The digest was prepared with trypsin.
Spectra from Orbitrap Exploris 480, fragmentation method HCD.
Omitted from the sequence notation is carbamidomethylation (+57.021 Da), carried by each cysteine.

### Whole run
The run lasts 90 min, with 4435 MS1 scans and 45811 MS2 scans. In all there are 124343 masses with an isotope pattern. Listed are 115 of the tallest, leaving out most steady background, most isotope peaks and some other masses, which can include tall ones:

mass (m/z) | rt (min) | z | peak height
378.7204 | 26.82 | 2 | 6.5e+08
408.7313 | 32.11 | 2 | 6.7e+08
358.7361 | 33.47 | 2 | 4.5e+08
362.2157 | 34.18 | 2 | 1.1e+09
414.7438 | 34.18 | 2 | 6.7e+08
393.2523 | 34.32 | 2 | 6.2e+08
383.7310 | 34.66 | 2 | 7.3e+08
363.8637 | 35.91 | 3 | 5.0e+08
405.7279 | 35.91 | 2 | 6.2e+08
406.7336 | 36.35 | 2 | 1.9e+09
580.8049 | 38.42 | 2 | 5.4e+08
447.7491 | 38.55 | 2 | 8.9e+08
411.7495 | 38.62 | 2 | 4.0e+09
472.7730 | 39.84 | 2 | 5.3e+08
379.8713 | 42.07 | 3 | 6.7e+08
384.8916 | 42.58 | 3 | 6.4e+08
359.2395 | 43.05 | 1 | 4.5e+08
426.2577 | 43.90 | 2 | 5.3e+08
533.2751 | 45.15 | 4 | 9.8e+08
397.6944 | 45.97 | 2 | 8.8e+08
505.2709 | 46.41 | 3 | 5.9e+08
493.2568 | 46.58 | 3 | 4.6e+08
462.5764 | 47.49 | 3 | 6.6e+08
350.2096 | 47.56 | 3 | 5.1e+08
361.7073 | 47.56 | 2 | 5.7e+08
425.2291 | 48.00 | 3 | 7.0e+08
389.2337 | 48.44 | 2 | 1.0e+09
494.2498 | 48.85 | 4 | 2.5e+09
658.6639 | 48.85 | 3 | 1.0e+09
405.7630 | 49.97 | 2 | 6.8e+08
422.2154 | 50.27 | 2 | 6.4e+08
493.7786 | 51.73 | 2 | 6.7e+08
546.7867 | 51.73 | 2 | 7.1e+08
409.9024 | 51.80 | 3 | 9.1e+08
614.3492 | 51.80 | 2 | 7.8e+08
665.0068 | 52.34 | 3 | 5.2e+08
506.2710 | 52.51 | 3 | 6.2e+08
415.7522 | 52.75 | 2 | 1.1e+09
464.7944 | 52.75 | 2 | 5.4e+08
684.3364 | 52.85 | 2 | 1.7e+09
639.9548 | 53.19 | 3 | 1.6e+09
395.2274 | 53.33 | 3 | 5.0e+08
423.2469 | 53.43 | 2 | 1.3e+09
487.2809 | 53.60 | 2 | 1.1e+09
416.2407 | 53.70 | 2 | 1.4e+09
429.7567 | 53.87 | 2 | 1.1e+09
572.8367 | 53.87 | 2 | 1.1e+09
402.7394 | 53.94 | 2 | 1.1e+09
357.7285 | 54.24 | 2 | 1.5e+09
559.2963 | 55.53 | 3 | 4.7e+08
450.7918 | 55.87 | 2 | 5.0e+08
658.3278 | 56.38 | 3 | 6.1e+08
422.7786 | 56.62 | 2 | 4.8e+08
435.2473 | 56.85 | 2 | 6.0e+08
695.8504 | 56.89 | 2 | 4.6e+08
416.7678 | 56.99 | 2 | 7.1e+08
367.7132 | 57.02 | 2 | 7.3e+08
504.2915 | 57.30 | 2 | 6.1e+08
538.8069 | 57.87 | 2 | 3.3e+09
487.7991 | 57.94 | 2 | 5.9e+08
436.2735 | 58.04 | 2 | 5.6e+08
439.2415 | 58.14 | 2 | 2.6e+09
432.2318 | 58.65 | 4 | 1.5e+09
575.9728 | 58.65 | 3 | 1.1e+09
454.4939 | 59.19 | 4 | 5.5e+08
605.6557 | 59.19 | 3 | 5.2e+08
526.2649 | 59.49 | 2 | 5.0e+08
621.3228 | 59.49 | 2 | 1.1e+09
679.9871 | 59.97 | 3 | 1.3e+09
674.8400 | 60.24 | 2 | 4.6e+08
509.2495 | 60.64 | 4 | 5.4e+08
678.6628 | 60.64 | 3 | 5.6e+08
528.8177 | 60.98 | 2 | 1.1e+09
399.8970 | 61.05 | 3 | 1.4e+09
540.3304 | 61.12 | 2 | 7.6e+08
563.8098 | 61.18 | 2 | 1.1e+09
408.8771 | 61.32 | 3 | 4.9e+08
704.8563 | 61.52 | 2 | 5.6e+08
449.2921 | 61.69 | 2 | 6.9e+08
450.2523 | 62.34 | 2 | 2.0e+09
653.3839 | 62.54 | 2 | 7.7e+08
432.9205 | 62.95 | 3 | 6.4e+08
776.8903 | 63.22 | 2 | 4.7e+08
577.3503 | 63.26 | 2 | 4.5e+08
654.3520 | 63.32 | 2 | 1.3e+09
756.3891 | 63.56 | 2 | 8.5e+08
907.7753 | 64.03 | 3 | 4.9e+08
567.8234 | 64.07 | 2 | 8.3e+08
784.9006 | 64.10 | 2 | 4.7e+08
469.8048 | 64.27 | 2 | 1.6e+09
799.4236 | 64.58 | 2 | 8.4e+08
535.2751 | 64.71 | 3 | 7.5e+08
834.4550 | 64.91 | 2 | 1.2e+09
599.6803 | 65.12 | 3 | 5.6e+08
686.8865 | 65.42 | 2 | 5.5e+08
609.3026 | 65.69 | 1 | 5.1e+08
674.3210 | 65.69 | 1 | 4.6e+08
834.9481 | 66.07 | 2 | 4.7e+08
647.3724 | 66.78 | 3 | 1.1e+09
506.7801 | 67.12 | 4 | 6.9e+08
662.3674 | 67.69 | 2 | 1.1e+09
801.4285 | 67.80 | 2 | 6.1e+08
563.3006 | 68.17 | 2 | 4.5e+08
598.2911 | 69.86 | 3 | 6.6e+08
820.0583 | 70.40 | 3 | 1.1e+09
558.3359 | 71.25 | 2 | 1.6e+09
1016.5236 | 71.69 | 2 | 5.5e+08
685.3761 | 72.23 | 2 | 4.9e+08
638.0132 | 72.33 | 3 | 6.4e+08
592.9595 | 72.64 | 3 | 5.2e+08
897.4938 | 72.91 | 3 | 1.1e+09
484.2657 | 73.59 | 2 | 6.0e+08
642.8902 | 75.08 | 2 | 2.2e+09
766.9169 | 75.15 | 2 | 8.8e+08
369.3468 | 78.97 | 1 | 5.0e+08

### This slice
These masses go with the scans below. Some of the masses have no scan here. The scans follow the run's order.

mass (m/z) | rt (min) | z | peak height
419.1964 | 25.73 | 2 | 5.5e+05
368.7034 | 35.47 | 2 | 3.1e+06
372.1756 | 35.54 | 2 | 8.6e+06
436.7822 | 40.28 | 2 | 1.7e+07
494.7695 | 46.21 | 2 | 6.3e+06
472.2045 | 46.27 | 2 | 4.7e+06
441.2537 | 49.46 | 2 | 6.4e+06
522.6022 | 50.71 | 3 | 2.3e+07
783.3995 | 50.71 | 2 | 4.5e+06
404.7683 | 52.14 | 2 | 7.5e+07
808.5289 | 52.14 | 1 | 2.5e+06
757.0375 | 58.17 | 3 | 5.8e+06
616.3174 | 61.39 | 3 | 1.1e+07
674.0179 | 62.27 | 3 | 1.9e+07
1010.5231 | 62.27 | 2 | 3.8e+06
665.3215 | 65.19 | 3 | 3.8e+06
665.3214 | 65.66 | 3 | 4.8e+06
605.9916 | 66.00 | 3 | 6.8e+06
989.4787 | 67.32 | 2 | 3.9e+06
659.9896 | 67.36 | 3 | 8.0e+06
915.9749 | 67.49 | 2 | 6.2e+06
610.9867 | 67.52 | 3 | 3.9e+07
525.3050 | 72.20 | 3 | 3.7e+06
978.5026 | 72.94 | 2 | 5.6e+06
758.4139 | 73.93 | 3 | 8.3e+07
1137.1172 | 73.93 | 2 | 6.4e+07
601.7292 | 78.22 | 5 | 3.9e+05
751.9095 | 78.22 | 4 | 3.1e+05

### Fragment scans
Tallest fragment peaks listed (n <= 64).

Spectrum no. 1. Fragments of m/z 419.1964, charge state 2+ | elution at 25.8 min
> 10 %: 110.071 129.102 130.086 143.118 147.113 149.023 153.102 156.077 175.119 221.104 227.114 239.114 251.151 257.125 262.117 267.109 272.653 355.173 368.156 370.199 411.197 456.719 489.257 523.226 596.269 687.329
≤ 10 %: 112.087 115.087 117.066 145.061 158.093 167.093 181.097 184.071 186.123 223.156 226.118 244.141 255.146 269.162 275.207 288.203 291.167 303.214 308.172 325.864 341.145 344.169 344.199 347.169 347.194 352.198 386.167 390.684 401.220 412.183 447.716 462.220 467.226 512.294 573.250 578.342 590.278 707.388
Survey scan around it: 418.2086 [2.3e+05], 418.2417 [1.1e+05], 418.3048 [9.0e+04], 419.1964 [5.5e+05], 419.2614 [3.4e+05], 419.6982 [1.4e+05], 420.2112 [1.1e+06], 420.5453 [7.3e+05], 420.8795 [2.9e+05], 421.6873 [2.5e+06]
Matched peaks: y1 +H at 156.077; y2 +T at 257.125; y3 +E at 386.167; y4 +H at 523.226; y4++ at 262.117; y6++ +GI at 347.169; y7++ +S at 390.684; b2 +GS at 145.061; y2-H2O at 239.114; y3-H2O at 368.156; b3-H2O at 184.071; a2 at 117.066; int(GIH) at 308.172; imm(H) at 110.071
Peptide: GSGIHETH
Match confidence: 99%

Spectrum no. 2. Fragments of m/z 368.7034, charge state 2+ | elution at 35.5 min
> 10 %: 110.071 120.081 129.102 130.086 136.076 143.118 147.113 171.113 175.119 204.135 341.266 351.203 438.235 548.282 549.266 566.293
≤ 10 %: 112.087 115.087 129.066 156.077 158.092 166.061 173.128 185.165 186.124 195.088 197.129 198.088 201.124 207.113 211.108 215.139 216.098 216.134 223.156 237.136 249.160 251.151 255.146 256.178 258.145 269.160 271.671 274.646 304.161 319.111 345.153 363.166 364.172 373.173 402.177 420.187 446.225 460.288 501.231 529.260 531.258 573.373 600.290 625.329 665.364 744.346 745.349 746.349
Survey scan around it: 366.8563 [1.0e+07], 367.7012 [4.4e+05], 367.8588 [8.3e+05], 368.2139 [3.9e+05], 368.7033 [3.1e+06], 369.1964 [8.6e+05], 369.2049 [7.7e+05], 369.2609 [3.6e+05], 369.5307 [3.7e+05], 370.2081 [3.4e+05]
Matched peaks: y1 +K at 147.113; y2 +G at 204.135; y3 +F at 351.203; y4 +S at 438.235; y5 +Q at 566.293; y6 +V at 665.364; b2 +AV at 171.113; y1-H2O at 129.102; y1-NH3 at 130.086; y2-H2O at 186.124; y4-NH3++ at 211.108; y5-H2O at 548.282; y5-NH3 at 549.266; y5-H2O++ at 274.646; a2 at 143.118; int(QS-H2O) at 198.088; int(QS) at 216.098; int(QSF-H2O) at 345.153; int(QSF) at 363.166; int(QSFG) at 420.187; imm(F) at 120.081
Peptide: AVQSFGK
Match confidence: 99%

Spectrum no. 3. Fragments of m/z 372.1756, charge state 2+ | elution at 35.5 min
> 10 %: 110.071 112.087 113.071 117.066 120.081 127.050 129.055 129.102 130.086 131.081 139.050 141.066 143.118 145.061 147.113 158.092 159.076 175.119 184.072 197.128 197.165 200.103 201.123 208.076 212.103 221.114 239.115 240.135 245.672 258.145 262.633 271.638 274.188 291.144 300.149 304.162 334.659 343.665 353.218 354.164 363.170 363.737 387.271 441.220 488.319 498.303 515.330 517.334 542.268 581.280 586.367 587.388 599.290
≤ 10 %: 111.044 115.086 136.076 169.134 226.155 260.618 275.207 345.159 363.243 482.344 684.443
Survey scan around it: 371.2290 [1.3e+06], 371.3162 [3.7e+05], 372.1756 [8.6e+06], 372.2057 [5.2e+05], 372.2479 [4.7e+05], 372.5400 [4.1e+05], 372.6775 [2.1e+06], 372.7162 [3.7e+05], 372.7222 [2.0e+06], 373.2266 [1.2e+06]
Matched peaks: y1 +R at 175.119; y2 +E at 304.162; y3 +H at 441.220; y4 +T at 542.268; y4++ at 271.638; y5 +G at 599.290; y5++ at 300.149; y6++ +S at 343.665; b2 +GS at 145.061; y1-NH3 at 158.092; y4-H2O++ at 262.633; y5-H2O at 581.280; y5-H2O++ at 291.144; y6-H2O++ at 334.659; b2-H2O at 127.050; b3-H2O at 184.072; a2 at 117.066; precursor-H2O++ at 363.170; int(GT-CO) at 131.081; int(GT-H2O) at 141.066; int(GT) at 159.076; int(TH) at 239.115; imm(H) at 110.071; imm(R-NH3) at 112.087
Peptide: GSGTHER
Match confidence: 99%

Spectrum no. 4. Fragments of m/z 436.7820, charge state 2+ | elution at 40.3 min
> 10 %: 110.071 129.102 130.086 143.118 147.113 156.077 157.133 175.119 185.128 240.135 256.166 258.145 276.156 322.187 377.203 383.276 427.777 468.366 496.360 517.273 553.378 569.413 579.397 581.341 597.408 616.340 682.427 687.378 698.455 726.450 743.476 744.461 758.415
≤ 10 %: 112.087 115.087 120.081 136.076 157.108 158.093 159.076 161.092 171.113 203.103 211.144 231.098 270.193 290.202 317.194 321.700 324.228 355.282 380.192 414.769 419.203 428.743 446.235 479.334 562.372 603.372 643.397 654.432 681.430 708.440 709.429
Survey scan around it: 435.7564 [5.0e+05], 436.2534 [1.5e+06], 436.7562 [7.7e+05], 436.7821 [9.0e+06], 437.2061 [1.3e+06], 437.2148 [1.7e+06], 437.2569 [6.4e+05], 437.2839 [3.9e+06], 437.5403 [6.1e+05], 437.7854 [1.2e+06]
Matched peaks: y1 +K at 147.113; y2 +E at 276.156; y3 +T at 377.203; y5 +LI at 603.372; b2 +RI at 270.193; b3 +L at 383.276; b4 +I at 496.360; b5 +T at 597.408; b6 +E at 726.450; y1-H2O at 129.102; y1-NH3 at 130.086; y2-H2O at 258.145; b4-NH3 at 479.334; b5-H2O at 579.397; b5-H2O++ at 290.202; b6-H2O at 708.440; b6-NH3 at 709.429; a3 at 355.282; a4 at 468.366; a5 at 569.413; a6 at 698.455; precursor-H2O++ at 427.777; int(TE-CO) at 203.103; int(TE) at 231.098; imm(R-NH3) at 112.087
Peptide: RILITEK
Match confidence: 99%

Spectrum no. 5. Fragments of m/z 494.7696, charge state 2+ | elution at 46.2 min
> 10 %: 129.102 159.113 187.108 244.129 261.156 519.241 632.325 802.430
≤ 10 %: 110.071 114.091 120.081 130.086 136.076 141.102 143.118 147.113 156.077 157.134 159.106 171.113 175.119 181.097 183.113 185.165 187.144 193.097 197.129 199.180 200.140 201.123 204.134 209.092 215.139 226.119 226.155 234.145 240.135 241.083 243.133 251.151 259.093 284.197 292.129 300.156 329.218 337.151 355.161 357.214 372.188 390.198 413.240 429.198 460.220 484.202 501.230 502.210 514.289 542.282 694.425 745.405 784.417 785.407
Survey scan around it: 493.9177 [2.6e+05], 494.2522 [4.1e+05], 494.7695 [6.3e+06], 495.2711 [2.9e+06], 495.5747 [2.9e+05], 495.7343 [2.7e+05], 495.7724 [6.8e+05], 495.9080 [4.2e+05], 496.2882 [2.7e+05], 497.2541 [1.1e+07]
Matched peaks: y1 +K at 147.113; y2 +N at 261.156; y3 +E at 390.198; y4 +E at 519.241; y5 +I at 632.325; y6 +L at 745.405; y7 +G at 802.430; b2 +SV at 187.108; b3 +G at 244.129; b4 +L at 357.214; y1-H2O at 129.102; y1-NH3 at 130.086; y3-H2O at 372.188; y4-H2O at 501.230; y4-NH3 at 502.210; y7-H2O at 784.417; y7-NH3 at 785.407; b3-H2O at 226.119; a2 at 159.113; a4 at 329.218; int(GL-CO) at 143.118; int(GL) at 171.113; int(IE-CO) at 215.139; int(EE-H2O) at 241.083; int(IE) at 243.133; int(EE) at 259.093; int(GLI) at 284.197; int(GLIE) at 413.240
Peptide: SVGLIEENK
Match confidence: 99%

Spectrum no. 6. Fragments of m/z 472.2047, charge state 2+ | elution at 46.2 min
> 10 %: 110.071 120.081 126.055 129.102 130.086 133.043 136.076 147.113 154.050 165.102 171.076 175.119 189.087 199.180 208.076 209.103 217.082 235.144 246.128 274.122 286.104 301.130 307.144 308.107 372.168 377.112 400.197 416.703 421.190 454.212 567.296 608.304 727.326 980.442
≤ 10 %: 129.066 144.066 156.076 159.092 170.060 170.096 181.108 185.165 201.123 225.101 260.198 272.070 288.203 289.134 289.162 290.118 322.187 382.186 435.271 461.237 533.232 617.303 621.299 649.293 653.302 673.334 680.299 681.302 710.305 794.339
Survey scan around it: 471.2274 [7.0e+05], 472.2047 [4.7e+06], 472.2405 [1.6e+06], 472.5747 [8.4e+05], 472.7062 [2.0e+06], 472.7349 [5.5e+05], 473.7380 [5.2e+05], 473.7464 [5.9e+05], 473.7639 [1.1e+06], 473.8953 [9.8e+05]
Matched peaks: y1 +K at 147.113; y2 +C at 307.144; y3 +F at 454.212; y4 +I at 567.296; y5 +C at 727.326; b2 +SE at 217.082; b3 +C at 377.112; y1-H2O at 129.102; y1-NH3 at 130.086; y2-H2O at 289.134; y2-NH3 at 290.118; y5-NH3 at 710.305; a2 at 189.087; int(CIF) at 421.190; imm(F) at 120.081; imm(C(cam)) at 133.043
Peptide: SECIFCK
Match confidence: 85%
Other contenders: TDCLFCK (10%)
More than one sequence is compatible with the scan.

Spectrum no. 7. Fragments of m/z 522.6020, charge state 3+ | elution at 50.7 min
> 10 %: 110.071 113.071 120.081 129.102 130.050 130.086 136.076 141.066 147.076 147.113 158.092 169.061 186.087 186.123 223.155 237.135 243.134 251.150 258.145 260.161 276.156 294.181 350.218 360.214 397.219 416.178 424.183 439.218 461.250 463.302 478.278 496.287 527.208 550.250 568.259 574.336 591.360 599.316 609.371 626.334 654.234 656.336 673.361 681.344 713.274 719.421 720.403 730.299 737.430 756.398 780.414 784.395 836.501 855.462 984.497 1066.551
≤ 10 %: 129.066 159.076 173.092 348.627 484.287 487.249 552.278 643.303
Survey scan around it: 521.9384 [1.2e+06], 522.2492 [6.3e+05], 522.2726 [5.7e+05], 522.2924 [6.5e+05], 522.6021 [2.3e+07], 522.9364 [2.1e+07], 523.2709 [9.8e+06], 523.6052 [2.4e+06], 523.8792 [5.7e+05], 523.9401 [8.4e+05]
Matched peaks: y1 +Q at 147.076; y2 +I at 260.161; y3 +H at 397.219; y4 +V at 496.287; y5 +L at 609.371; y6 +Q at 737.430; y7 +V at 836.501; y9 +DD at 1066.551; y11++ +GK at 626.334; b2 +NA at 186.087; b7 at 730.299; y1-H2O at 129.066; y1-NH3 at 130.050; y2-NH3 at 243.134; y4-H2O at 478.278; y6-NH3 at 720.403; b2-NH3 at 169.061; b7-NH3 at 713.274; a2 at 158.092; int(GK) at 186.123; int(HI-CO) at 223.155; int(VH) at 237.135; int(HI) at 251.150; int(LVH) at 350.218; int(GKDD) at 416.178; int(LVHI) at 463.302; imm(H) at 110.071
Peptide: NAEGKDDVQLVHIQ
Match confidence: 99%

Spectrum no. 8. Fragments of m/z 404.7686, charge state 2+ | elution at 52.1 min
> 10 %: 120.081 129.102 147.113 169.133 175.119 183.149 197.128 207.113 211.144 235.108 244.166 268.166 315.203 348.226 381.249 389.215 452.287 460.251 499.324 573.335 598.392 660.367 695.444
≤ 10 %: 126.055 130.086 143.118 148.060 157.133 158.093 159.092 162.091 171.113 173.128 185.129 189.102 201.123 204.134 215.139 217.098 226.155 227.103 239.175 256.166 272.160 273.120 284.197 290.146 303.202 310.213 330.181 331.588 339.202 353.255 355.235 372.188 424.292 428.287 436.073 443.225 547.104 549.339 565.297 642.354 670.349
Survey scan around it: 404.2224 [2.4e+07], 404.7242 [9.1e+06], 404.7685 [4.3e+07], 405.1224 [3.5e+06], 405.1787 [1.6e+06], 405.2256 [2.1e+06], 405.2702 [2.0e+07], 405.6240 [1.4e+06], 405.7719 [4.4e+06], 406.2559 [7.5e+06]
Matched peaks: y1 +K at 147.113; y2 +P at 244.166; y3 +A at 315.203; y4 +I at 428.287; y5 +A at 499.324; y6 +V at 598.392; y7 +P at 695.444; y7++ at 348.226; b2 +LP at 211.144; b3 +V at 310.213; b4 +A at 381.249; y1-H2O at 129.102; y1-NH3 at 130.086; y2-H2O at 226.155; a2 at 183.149; a4 at 353.255; int(AIA) at 256.166; int(PVA) at 268.166; int(VAI) at 284.197; int(VAIA) at 355.235; int(PVAIA) at 452.287; int(PVAIAP) at 549.339
Peptide: LPVAIAPK
Match confidence: 99%

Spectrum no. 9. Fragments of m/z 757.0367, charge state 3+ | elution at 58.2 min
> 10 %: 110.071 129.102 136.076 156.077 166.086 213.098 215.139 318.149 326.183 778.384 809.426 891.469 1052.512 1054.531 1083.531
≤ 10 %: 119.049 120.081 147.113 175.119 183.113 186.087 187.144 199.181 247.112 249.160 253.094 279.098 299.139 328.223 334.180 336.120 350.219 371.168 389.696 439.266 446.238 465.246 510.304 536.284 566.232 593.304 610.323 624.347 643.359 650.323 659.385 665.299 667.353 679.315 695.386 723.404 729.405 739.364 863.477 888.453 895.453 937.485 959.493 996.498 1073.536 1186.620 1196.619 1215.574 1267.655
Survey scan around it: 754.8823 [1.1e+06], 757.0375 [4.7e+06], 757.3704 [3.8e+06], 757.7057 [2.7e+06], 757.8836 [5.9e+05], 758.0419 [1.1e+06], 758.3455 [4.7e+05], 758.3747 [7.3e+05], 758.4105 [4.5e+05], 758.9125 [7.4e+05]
Matched peaks: y1 +H at 156.077; y2 +G at 213.098; y3 +L at 326.183; y4 +I at 439.266; y5 +A at 510.304; y6 +N at 624.347; y7 +A at 695.386; y8 +N at 809.426; y10 +GA at 937.485; y11 +D at 1052.512; y12 +Y at 1215.574; b3 +IVH at 350.219; b4 +D at 465.246; b5 +A at 536.284; b6 +G at 593.304; b7 +G at 650.323; b8 +Q at 778.384; b8++ at 389.696; b9 +L at 891.469; b9++ at 446.238; b10 +Y at 1054.531; a9 at 863.477; int(GQ) at 186.087; int(HD) at 253.094; int(YD) at 279.098; int(YDG) at 336.120; int(ANAN) at 371.168; imm(H) at 110.071; imm(Y) at 136.076
Peptide: IVHDAGGQLYYDGANANAILGH
Match confidence: 99%

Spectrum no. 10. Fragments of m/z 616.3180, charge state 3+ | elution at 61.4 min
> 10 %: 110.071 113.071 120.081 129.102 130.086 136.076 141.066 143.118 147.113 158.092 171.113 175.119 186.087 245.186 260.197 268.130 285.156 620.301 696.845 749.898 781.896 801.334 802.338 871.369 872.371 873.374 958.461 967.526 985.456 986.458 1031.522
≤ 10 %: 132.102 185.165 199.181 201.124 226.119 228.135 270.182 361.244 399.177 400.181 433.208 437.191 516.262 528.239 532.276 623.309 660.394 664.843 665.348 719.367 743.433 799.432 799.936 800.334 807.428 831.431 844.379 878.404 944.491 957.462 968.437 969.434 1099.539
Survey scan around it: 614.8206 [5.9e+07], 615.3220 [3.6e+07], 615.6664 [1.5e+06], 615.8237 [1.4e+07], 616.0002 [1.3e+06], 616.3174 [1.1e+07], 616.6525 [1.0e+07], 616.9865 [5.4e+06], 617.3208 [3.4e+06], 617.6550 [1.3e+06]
Matched peaks: y1 +K at 147.113; y2 +I at 260.197; y3 +T at 361.244; y6 +GEI at 660.394; y7 +M[+15.9949] at 807.428; y8 +H at 944.491; y9 +S at 1031.522; y9++ at 516.262; y11++ +DV at 623.309; y12++ +F at 696.845; y14++ +GL at 781.896; y15++ +V at 831.431; b2 +NA at 186.087; b3 +V at 285.156; y1-H2O at 129.102; y1-NH3 at 130.086; y7-CH4SO at 743.433; y9-CH4SO at 967.526; y12-CH4SO++ at 664.843; y14-CH4SO++ at 749.898; y15-CH4SO++ at 799.432; b3-NH3 at 268.130; a2 at 158.092; int(AVG) at 228.135; int(VGL) at 270.182; int(GLFD) at 433.208; imm(H) at 110.071; imm(F) at 120.081; y12-CH4SO++ isotope at 665.348; y15-CH4SO++ isotope at 799.936
Peptide: NAVGLFDVSHM[+15.9949]GEITIK
Match confidence: 99%

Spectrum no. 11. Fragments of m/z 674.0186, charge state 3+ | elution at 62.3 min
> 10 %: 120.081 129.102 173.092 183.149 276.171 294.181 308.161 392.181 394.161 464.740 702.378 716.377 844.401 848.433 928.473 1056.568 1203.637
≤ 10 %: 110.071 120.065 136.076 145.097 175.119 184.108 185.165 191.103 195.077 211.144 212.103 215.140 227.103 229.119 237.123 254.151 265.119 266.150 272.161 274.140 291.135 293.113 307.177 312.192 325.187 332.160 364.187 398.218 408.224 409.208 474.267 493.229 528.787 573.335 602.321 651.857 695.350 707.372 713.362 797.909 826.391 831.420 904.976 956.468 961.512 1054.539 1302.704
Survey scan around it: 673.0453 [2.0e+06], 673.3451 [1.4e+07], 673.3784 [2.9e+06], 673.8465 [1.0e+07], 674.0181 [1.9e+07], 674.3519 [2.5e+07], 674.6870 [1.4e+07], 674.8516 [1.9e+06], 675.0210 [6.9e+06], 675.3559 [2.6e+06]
Matched peaks: y1 +R at 175.119; y4 +GLE at 474.267; y5 +V at 573.335; y6 +E at 702.378; y7 +E at 831.420; y8 +P at 928.473; y8++ at 464.740; y9 +K at 1056.568; y9++ at 528.787; y10 +F at 1203.637; y10++ at 602.321; y11 +V at 1302.704; y11++ at 651.857; y12++ +E at 716.377; y13++ +Y at 797.909; y14++ +T at 848.433; y15++ +L at 904.976; b2 +NP at 212.103; b3 +L at 325.187; y12-H2O++ at 707.372; b2-NH3 at 195.077; b3-H2O at 307.177; b3-NH3 at 308.161; b4-H2O at 408.224; b4-NH3 at 409.208; a2 at 184.108; int(PL-CO) at 183.149; int(PL) at 211.144; int(LT) at 215.140; int(PE) at 227.103; int(EV) at 229.119; int(TY-CO) at 237.123; int(TY) at 265.119; int(FK) at 276.171; int(YE) at 293.113; int(PLT-H2O) at 294.181; int(PLT) at 312.192; int(YEV) at 392.181; int(TYE) at 394.161; int(TYEV) at 493.229; imm(F) at 120.081; imm(Y) at 136.076
Peptide: NPLTYEVFKPEEVGLER
Match confidence: 99%

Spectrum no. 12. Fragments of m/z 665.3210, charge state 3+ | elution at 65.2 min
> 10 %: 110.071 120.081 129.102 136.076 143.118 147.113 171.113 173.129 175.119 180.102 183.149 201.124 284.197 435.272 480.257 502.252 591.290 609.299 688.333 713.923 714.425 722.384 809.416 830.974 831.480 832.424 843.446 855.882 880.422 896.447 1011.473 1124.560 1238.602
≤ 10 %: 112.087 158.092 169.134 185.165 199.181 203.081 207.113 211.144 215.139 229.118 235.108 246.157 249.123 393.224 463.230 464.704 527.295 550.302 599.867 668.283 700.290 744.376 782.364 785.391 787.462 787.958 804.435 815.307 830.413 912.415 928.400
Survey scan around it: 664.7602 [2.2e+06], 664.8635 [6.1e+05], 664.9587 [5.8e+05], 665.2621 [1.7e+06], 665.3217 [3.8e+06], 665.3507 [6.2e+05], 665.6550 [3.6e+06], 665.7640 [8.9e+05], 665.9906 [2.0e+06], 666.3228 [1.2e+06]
Matched peaks: y1 +R at 175.119; y2 +A at 246.157; y3 +F at 393.224; y4 +S at 480.257; y5 +E at 609.299; y6 +I at 722.384; y7 +S at 809.416; y8 +S at 896.447; y9 +D at 1011.473; y10 +L at 1124.560; y11 +N at 1238.602; y12++ +H at 688.333; y14++ +GM at 782.364; y15++ +M[+15.9949] at 855.882; b2 +GI at 171.113; b3 +L at 284.197; y1-NH3 at 158.092; y4-NH3 at 463.230; y5-H2O at 591.290; a2 at 143.118; int(SI-CO) at 173.129; int(SI) at 201.124; int(SF-CO) at 207.113; int(LD) at 229.118; int(SF) at 235.108; imm(H) at 110.071; imm(R-NH3) at 112.087; imm(F) at 120.081
Peptide: GILM[+15.9949]GMHNLDSSIESFAR
Match confidence: 95%

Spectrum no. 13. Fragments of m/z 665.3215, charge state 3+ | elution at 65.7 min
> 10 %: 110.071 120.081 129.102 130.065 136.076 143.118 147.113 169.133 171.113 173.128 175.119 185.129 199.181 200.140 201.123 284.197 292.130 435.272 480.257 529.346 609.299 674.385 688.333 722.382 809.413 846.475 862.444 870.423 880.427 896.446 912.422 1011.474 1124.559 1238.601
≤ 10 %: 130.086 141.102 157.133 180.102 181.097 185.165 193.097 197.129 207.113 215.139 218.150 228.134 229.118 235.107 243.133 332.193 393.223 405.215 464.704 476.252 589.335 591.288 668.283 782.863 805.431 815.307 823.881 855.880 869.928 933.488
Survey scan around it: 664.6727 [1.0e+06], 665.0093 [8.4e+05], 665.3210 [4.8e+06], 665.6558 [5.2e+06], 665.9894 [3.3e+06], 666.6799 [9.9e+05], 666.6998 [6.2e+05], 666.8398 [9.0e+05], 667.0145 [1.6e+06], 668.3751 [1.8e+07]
Same precursor as scan 12 and at about the same time. Shared peaks include that scan's y6, y7, y8, y9, y10, y11, y12++ and y15++.
Matched peaks: y1 +R at 175.119; y3 +FA at 393.223; y4 +S at 480.257; y5 +E at 609.299; y6 +I at 722.382; y7 +S at 809.413; y7++ at 405.215; y8 +S at 896.446; y9 +D at 1011.474; y10 +L at 1124.559; y11 +N at 1238.601; y12++ +H at 688.333; y15++ +M[+15.9949]GM at 855.880; y16++ +L at 912.422; b2 +GI at 171.113; b3 +L at 284.197; y5-H2O at 591.288; y15-CH4SO++ at 823.881; y16-CH4SO++ at 880.427; a2 at 143.118; int(SI-CO) at 173.128; int(NL-CO) at 200.140; int(SI) at 201.123; int(SF-CO) at 207.113; int(IE-CO) at 215.139; int(NL) at 228.134; int(LD) at 229.118; int(SF) at 235.107; int(IE) at 243.133; imm(H) at 110.071; imm(F) at 120.081
Peptide: GILM[+15.9949]GMHNLDSSIESFAR
Match confidence: 55%
Other contenders: GILMGM[+15.9949]HNLDSSIESFAR (40%)
These differ only in where the modification sits.

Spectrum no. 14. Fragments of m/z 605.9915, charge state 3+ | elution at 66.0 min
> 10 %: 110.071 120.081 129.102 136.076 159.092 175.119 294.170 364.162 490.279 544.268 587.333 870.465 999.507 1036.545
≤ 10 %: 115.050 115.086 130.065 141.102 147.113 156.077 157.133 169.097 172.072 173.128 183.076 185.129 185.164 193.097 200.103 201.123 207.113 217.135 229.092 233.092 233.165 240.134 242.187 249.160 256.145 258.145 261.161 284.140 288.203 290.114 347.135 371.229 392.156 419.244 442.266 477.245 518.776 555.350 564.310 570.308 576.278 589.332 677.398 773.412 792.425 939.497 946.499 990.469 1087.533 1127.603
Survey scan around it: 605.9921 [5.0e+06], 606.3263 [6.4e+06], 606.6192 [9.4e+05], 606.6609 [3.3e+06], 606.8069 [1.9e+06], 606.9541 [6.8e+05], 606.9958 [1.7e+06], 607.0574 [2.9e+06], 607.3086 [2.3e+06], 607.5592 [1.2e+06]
Matched peaks: y1 +R at 175.119; y2 +L at 288.203; y3 +M at 419.244; y4 +A at 490.279; y5 +P at 587.333; y5++ at 294.170; y6 +W at 773.412; y7 +P at 870.465; y8 +E at 999.507; y9 +K at 1127.603; y9++ at 564.310; b2 +GG at 115.050; b3 +G at 172.072; b4 +G at 229.092; b5 +Y at 392.156; b7 +LA at 576.278; b10 +IKE at 946.499; y5-NH3 at 570.308; a5 at 364.162; int(PA-CO) at 141.102; int(LA-CO) at 157.133; int(PA) at 169.097; int(LA) at 185.129; int(KE-H2O) at 240.134; int(IK) at 242.187; int(PW-CO) at 256.145; int(KE) at 258.145; int(PW) at 284.140; int(IKE) at 371.229; int(AIKE) at 442.266; imm(Y) at 136.076; imm(W) at 159.092
Peptide: GGGGYLAIKEPWPAMLR
Match confidence: 99%

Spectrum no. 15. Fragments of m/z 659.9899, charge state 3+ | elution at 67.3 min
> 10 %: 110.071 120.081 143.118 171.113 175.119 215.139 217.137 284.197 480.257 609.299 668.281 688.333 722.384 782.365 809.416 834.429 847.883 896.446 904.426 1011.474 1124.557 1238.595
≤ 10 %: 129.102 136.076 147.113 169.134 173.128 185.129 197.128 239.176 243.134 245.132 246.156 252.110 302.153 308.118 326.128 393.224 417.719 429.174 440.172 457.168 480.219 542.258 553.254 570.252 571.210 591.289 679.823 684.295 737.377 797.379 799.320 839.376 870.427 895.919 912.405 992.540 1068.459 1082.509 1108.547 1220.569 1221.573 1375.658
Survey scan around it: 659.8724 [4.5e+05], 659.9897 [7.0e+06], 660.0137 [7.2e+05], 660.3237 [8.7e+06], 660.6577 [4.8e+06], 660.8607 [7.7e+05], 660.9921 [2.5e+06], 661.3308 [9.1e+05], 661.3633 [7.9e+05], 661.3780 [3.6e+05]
Against scan 12, the neutral mass is about 15.99 Da lighter. Recurring here: that scan's y6, y7, y8, y9, y10, y11, y12++ and y14++. Moved by the same mass, divided by the ion's charge: that scan's y15++ to 847.883.
Matched peaks: y1 +R at 175.119; y2 +A at 246.156; y3 +F at 393.224; y4 +S at 480.257; y5 +E at 609.299; y6 +I at 722.384; y7 +S at 809.416; y8 +S at 896.446; y9 +D at 1011.474; y10 +L at 1124.557; y11 +N at 1238.595; y12 +H at 1375.658; y12++ at 688.333; y14++ +GM at 782.365; y15++ +M at 847.883; y16++ +L at 904.426; b2 +GI at 171.113; b3 +L at 284.197; b10 at 1082.509; y5-H2O at 591.289; y11-NH3 at 1221.573; y12-NH3++ at 679.823; y15-NH3++ at 839.376; y16-NH3++ at 895.919; a2 at 143.118; int(IE-CO) at 215.139; int(LM-CO) at 217.137; int(IE) at 243.134; int(LM) at 245.132; int(HN) at 252.110; int(LMG) at 302.153; int(GMH) at 326.128; int(GMHN) at 440.172; int(MGMH) at 457.168; int(HNLD) at 480.219; imm(H) at 110.071; imm(F) at 120.081
Peptide: GILMGMHNLDSSIESFAR
Match confidence: 99%

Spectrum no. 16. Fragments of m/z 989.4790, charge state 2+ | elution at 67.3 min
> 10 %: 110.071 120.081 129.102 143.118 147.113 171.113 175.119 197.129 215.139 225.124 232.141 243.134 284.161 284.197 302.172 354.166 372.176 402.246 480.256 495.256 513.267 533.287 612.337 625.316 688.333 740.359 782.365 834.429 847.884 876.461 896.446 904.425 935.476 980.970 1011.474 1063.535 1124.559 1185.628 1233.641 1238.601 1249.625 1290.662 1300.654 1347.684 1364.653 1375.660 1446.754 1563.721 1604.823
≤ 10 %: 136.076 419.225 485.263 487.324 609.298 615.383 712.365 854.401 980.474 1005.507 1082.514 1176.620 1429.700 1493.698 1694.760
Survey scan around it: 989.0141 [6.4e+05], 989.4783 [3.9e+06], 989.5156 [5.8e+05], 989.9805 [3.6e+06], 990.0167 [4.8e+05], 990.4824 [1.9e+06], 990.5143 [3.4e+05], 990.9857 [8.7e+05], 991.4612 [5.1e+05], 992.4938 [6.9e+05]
Same neutral mass as scan 15, in a different charge state and at about the same time. Shared peaks include that scan's y9, y10, y11, y12, y12++, y14++, y15++ and y16++.
Matched peaks: y1 +R at 175.119; y4 +SFA at 480.256; y5 +E at 609.298; y8 +SSI at 896.446; y9 +D at 1011.474; y10 +L at 1124.559; y11 +N at 1238.601; y12 +H at 1375.660; y12++ at 688.333; y14 +GM at 1563.721; y14++ at 782.365; y15 +M at 1694.760; y15++ at 847.884; y16++ +L at 904.425; b2 +GI at 171.113; b3 +L at 284.197; b7 at 740.359; b8 +N at 854.401; b10 +LD at 1082.514; a2 at 143.118; a7 at 712.365; precursor-H2O++ at 980.474; precursor-NH3++ at 980.970; imm(H) at 110.071; imm(F) at 120.081
Peptide: GILMGMHNLDSSIESFAR
Match confidence: 99%

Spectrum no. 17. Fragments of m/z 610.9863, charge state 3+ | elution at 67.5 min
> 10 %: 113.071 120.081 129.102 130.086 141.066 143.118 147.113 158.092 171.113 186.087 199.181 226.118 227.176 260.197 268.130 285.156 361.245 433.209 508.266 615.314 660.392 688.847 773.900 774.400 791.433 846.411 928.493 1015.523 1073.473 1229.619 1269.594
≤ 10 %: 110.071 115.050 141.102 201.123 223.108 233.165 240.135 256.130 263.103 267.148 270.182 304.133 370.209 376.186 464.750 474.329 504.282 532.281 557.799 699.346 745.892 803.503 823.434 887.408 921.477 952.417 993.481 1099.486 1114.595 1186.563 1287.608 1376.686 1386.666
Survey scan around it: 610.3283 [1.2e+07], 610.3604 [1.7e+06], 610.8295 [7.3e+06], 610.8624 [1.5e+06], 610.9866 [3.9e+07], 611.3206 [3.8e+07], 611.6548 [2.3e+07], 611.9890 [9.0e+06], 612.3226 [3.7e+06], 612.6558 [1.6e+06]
Compared with scan 10, this peptide measures about 16.00 Da lighter. The peaks in common include scan 10's b2, b3, y1, y2, y3 and y6. Moved by the same mass, divided by the ion's charge: that scan's y7 to 791.433, y8 to 928.493, y9 to 1015.523, y9++ to 508.266, y11++ to 615.314.
Matched peaks: y1 +K at 147.113; y2 +I at 260.197; y3 +T at 361.245; y4 +I at 474.329; y6 +GE at 660.392; y7 +M at 791.433; y8 +H at 928.493; y8++ at 464.750; y9 +S at 1015.523; y9++ at 508.266; y10 +V at 1114.595; y10++ at 557.799; y11 +D at 1229.619; y11++ at 615.314; y12 +F at 1376.686; y12++ at 688.847; y14++ +GL at 773.900; y15++ +V at 823.434; b2 +NA at 186.087; b3 +V at 285.156; y1-H2O at 129.102; y1-NH3 at 130.086; y7-NH3 at 774.400; b3-H2O at 267.148; b3-NH3 at 268.130; b7-H2O at 699.346; a2 at 158.092; int(AV-CO) at 143.118; int(AV) at 171.113; int(FD) at 263.103; int(VGL) at 270.182; int(LFD) at 376.186; int(GLFD) at 433.209; imm(H) at 110.071; imm(F) at 120.081
Peptide: NAVGLFDVSHMGEITIK
Match confidence: 99%

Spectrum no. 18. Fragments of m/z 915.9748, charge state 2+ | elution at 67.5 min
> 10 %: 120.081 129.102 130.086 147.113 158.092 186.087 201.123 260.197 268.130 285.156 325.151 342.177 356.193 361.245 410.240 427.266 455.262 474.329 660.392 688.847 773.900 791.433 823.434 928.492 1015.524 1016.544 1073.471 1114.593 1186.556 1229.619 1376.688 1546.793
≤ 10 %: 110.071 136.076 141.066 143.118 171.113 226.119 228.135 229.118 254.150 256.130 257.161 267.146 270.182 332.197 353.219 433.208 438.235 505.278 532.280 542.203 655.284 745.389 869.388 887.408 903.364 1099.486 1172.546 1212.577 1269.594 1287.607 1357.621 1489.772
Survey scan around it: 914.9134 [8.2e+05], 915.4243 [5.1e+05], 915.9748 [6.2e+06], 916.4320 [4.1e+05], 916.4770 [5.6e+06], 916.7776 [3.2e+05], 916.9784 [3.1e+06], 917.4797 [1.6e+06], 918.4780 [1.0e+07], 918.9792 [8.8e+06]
Same neutral mass as scan 17, in a different charge state and at about the same time. The peaks in common include that scan's y8, y9, y10, y11, y12, y12++, y14++ and y15++.
Matched peaks: y1 +K at 147.113; y2 +I at 260.197; y3 +T at 361.245; y4 +I at 474.329; y6 +GE at 660.392; y7 +M at 791.433; y8 +H at 928.492; y9 +S at 1015.524; y10 +V at 1114.593; y11 +D at 1229.619; y12 +F at 1376.688; y12++ at 688.847; y13 +L at 1489.772; y13++ at 745.389; y14 +G at 1546.793; y14++ at 773.900; y15++ +V at 823.434; b2 +NA at 186.087; b3 +V at 285.156; b4 +G at 342.177; b5 +L at 455.262; b13 at 1357.621; y1-H2O at 129.102; y1-NH3 at 130.086; b3-H2O at 267.146; b3-NH3 at 268.130; b4-NH3 at 325.151; b5-NH3 at 438.235; a2 at 158.092; a3 at 257.161; a5 at 427.266; int(AV-CO) at 143.118; int(AV) at 171.113; int(AVG) at 228.135; int(VGL) at 270.182; int(GLFD) at 433.208; imm(H) at 110.071; imm(F) at 120.081
Peptide: NAVGLFDVSHMGEITIK
Match confidence: 99%

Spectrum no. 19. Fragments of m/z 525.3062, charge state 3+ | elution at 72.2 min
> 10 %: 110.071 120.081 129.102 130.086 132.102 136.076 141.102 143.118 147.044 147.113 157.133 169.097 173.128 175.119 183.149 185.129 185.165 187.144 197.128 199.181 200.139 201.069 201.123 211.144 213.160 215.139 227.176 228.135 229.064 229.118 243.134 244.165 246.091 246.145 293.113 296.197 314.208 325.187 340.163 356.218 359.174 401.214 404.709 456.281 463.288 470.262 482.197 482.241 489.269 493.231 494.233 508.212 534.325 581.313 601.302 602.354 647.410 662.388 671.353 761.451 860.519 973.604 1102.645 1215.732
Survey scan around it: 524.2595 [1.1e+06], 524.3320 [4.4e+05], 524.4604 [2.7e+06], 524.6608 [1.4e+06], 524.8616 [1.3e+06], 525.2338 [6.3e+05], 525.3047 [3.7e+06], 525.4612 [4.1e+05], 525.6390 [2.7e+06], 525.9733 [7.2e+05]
Matched peaks: y1 +K at 147.113; y4 +TSK at 463.288; y5 +A at 534.325; y6 +I at 647.410; y7 +N at 761.451; y8 +V at 860.519; y9 +L at 973.604; y10 +E at 1102.645; y11 +I at 1215.732; b2 +MN at 246.091; b3 +I at 359.174; b5 +IE at 601.302; y1-H2O at 129.102; y1-NH3 at 130.086; b2-NH3 at 229.064; int(IIE) at 356.218; int(NIIE) at 470.262
Peptide: MNIIELVNIATSKK
Match confidence: 99%

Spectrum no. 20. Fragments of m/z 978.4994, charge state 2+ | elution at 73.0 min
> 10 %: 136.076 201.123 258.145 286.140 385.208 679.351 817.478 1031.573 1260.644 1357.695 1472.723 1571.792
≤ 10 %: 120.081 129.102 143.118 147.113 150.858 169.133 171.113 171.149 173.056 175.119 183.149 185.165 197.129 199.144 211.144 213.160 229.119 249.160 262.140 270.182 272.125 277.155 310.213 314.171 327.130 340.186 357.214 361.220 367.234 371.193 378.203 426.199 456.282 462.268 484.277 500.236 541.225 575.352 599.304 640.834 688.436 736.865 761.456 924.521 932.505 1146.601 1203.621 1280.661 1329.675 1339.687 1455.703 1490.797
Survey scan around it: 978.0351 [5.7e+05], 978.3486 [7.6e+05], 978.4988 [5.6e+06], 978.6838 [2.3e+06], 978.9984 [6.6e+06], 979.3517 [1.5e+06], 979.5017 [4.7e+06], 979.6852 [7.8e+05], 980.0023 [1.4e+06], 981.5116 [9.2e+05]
Matched peaks: y1 +R at 175.119; y3 +SV at 361.220; y4 +T at 462.268; y5 +L at 575.352; y6 +I at 688.436; y7 +E at 817.478; y8 +D at 932.505; y9 +V at 1031.573; y10 +D at 1146.601; y11 +G at 1203.621; y12 +G at 1260.644; y13 +P at 1357.695; y13++ at 679.351; y14 +D at 1472.723; y14++ at 736.865; y15 +V at 1571.792; b2 +DG at 173.056; b3 +I at 286.140; b4 +V at 385.208; b5 +V at 484.277; b6 +D at 599.304; y13-H2O at 1339.687; y14-NH3 at 1455.703; a3 at 258.145; a4 at 357.214; a5 at 456.282; int(GI-CO) at 143.118; int(GI) at 171.113; int(VV-CO) at 171.149; int(IV-CO) at 185.165; int(VV) at 199.144; int(IV) at 213.160; int(GIV) at 270.182; int(GDV) at 272.125; int(VVD) at 314.171; int(DPGG) at 327.130; int(PGGDV) at 426.199; int(PGGDVD) at 541.225
Peptide: DGIVVDPGGDVDEILTSVR
Match confidence: 99%

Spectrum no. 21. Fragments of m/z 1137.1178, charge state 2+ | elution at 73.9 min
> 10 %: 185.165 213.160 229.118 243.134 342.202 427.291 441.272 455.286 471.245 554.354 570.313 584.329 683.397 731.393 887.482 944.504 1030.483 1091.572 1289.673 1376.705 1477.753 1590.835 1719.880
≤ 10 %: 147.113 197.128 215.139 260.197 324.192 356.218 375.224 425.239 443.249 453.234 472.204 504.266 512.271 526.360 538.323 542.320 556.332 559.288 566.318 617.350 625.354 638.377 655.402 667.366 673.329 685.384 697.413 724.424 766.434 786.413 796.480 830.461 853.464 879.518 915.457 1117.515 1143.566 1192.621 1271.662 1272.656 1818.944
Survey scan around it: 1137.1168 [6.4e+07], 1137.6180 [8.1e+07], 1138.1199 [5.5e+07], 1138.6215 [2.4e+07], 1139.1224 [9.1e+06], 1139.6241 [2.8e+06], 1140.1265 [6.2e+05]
Matched peaks: y1 +K at 147.113; y2 +I at 260.197; y3 +D at 375.224; y4 +E at 504.266; y5 +L at 617.350; y6 +N at 731.393; y7 +V at 830.461; y8 +G at 887.482; y9 +G at 944.504; y10 +F at 1091.572; y11 +T at 1192.621; y12 +P at 1289.673; y13 +S at 1376.705; y14 +T at 1477.753; y15 +L at 1590.835; y16 +E at 1719.880; y17 +V at 1818.944; b2 +IV at 213.160; b3 +E at 342.202; b4 +I at 455.286; b5 +V at 554.354; b6 +E at 683.397; b7 +L at 796.480; y12-H2O at 1271.662; y12-NH3 at 1272.656; b3-H2O at 324.192; b8-H2O at 879.518; a2 at 185.165; a4 at 427.291; a5 at 526.360; a6 at 655.402; int(LT-H2O) at 197.128; int(LT) at 215.139; int(VE) at 229.118; int(EI) at 243.134; int(VEIV) at 441.272; int(VELT) at 443.249; int(EIVE) at 471.245; int(NLED) at 472.204; int(PTFGGV) at 559.288
Peptide: IVEIVELTSPTFGGVNLEDIK
Match confidence: 99%

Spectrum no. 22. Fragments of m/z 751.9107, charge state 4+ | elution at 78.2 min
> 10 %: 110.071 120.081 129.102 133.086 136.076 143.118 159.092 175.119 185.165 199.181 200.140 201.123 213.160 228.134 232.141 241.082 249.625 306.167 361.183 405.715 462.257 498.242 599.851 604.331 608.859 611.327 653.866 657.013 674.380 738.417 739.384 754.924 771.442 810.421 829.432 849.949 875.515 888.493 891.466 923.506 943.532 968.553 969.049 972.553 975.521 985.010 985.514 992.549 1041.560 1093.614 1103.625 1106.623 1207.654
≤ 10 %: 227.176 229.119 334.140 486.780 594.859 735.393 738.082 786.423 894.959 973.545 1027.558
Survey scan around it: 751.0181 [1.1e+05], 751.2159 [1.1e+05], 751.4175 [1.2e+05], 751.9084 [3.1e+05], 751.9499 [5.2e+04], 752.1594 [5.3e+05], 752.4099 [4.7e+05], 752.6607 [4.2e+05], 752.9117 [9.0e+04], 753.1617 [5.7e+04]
Matched peaks: y1 +R at 175.119; y2 +G at 232.141; y3 +E at 361.183; y4 +H at 498.242; y4++ at 249.625; y5 +I at 611.327; y5++ at 306.167; y6 +Q at 739.384; y7 +A at 810.421; y7++ at 405.715; y8 +L at 923.506; y8++ at 462.257; y10 +GL at 1093.614; y11 +N at 1207.654; y11++ at 604.331; y12++ +V at 653.866; y13++ +Y at 735.393; y15++ +ST at 829.432; y16++ +M at 894.959; b2 +VL at 213.160; b7 at 888.493; b8 +S at 975.521; b9 +K at 1103.625; b10++ +L at 608.859; b11++ +M at 674.380; b14++ +STY at 849.949; b17++ +VNG at 985.010; b17+++ at 657.013; b18++ +L at 1041.560; b10-H2O++ at 599.851; a2 at 185.165; int(LL-CO) at 199.181; int(LS) at 201.123; int(LL) at 227.176; int(LD) at 229.119; imm(H) at 110.071; imm(Y) at 136.076; b17++ isotope at 985.514
Peptide: VLDYRQLSKLMSTYVNGLLAQIHEGR
Match confidence: 90%

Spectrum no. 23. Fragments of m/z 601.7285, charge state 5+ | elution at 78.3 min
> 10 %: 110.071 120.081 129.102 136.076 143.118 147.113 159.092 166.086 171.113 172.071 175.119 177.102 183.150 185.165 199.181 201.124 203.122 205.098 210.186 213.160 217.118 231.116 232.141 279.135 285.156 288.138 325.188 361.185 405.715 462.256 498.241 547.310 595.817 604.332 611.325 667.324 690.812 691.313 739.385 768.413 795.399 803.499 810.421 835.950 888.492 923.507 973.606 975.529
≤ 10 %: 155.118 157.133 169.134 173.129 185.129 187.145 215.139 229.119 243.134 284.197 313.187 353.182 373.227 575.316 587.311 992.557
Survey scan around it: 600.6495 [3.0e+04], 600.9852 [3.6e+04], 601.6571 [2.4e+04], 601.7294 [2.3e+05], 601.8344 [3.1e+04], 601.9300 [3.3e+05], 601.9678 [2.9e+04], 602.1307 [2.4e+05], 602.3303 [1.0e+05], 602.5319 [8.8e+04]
Same neutral mass as scan 22, in a different charge state and at about the same time. Shared peaks include that scan's y4, y5, y6, y7, y7++, y8, y8++ and y11++.
Matched peaks: y1 +R at 175.119; y2 +G at 232.141; y3 +E at 361.185; y4 +H at 498.241; y5 +I at 611.325; y6 +Q at 739.385; y7 +A at 810.421; y7++ at 405.715; y8 +L at 923.507; y8++ at 462.256; y10++ +GL at 547.310; y11++ +N at 604.332; b2 +VL at 213.160; b7 at 888.492; b8 +S at 975.529; b13++ at 768.413; y11-NH3++ at 595.817; a2 at 185.165; int(GL-CO) at 143.118; int(LA-CO) at 157.133; int(GL) at 171.113; int(NG) at 172.071; int(LS-CO) at 173.129; int(LA) at 185.129; int(LS) at 201.124; int(LD) at 229.119; int(GLL) at 284.197; int(NGL) at 285.156; int(LAQ) at 313.187; int(KLM) at 373.227; imm(H) at 110.071; imm(Y) at 136.076
Peptide: VLDYRQLSKLMSTYVNGLLAQIHEGR
Match confidence: 99%

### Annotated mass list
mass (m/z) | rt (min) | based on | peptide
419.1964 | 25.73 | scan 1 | GSGIHETH
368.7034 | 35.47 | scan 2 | AVQSFGK
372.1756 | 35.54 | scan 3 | GSGTHER
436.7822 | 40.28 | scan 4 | RILITEK
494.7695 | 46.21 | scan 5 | SVGLIEENK
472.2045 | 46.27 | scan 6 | SECIFCK
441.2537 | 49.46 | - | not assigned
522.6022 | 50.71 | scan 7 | NAEGKDDVQLVHIQ
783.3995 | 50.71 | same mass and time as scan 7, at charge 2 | NAEGKDDVQLVHIQ
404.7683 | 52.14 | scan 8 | LPVAIAPK
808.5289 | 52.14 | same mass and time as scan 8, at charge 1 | LPVAIAPK
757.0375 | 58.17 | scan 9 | IVHDAGGQLYYDGANANAILGH
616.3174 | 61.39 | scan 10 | NAVGLFDVSHM[+15.9949]GEITIK
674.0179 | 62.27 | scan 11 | NPLTYEVFKPEEVGLER
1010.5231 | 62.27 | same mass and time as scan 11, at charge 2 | NPLTYEVFKPEEVGLER
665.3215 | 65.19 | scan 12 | GILM[+15.9949]GMHNLDSSIESFAR
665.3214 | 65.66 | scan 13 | GILM[+15.9949]GMHNLDSSIESFAR (site uncertain)
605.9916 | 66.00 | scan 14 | GGGGYLAIKEPWPAMLR
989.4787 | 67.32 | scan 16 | GILMGMHNLDSSIESFAR
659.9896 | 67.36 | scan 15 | GILMGMHNLDSSIESFAR
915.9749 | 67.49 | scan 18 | NAVGLFDVSHMGEITIK
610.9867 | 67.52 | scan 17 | NAVGLFDVSHMGEITIK
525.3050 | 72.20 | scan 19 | MNIIELVNIATSKK
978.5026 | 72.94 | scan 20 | DGIVVDPGGDVDEILTSVR
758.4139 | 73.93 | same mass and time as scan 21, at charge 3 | IVEIVELTSPTFGGVNLEDIK
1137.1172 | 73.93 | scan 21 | IVEIVELTSPTFGGVNLEDIK
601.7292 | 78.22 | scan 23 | VLDYRQLSKLMSTYVNGLLAQIHEGR
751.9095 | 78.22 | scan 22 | VLDYRQLSKLMSTYVNGLLAQIHEGR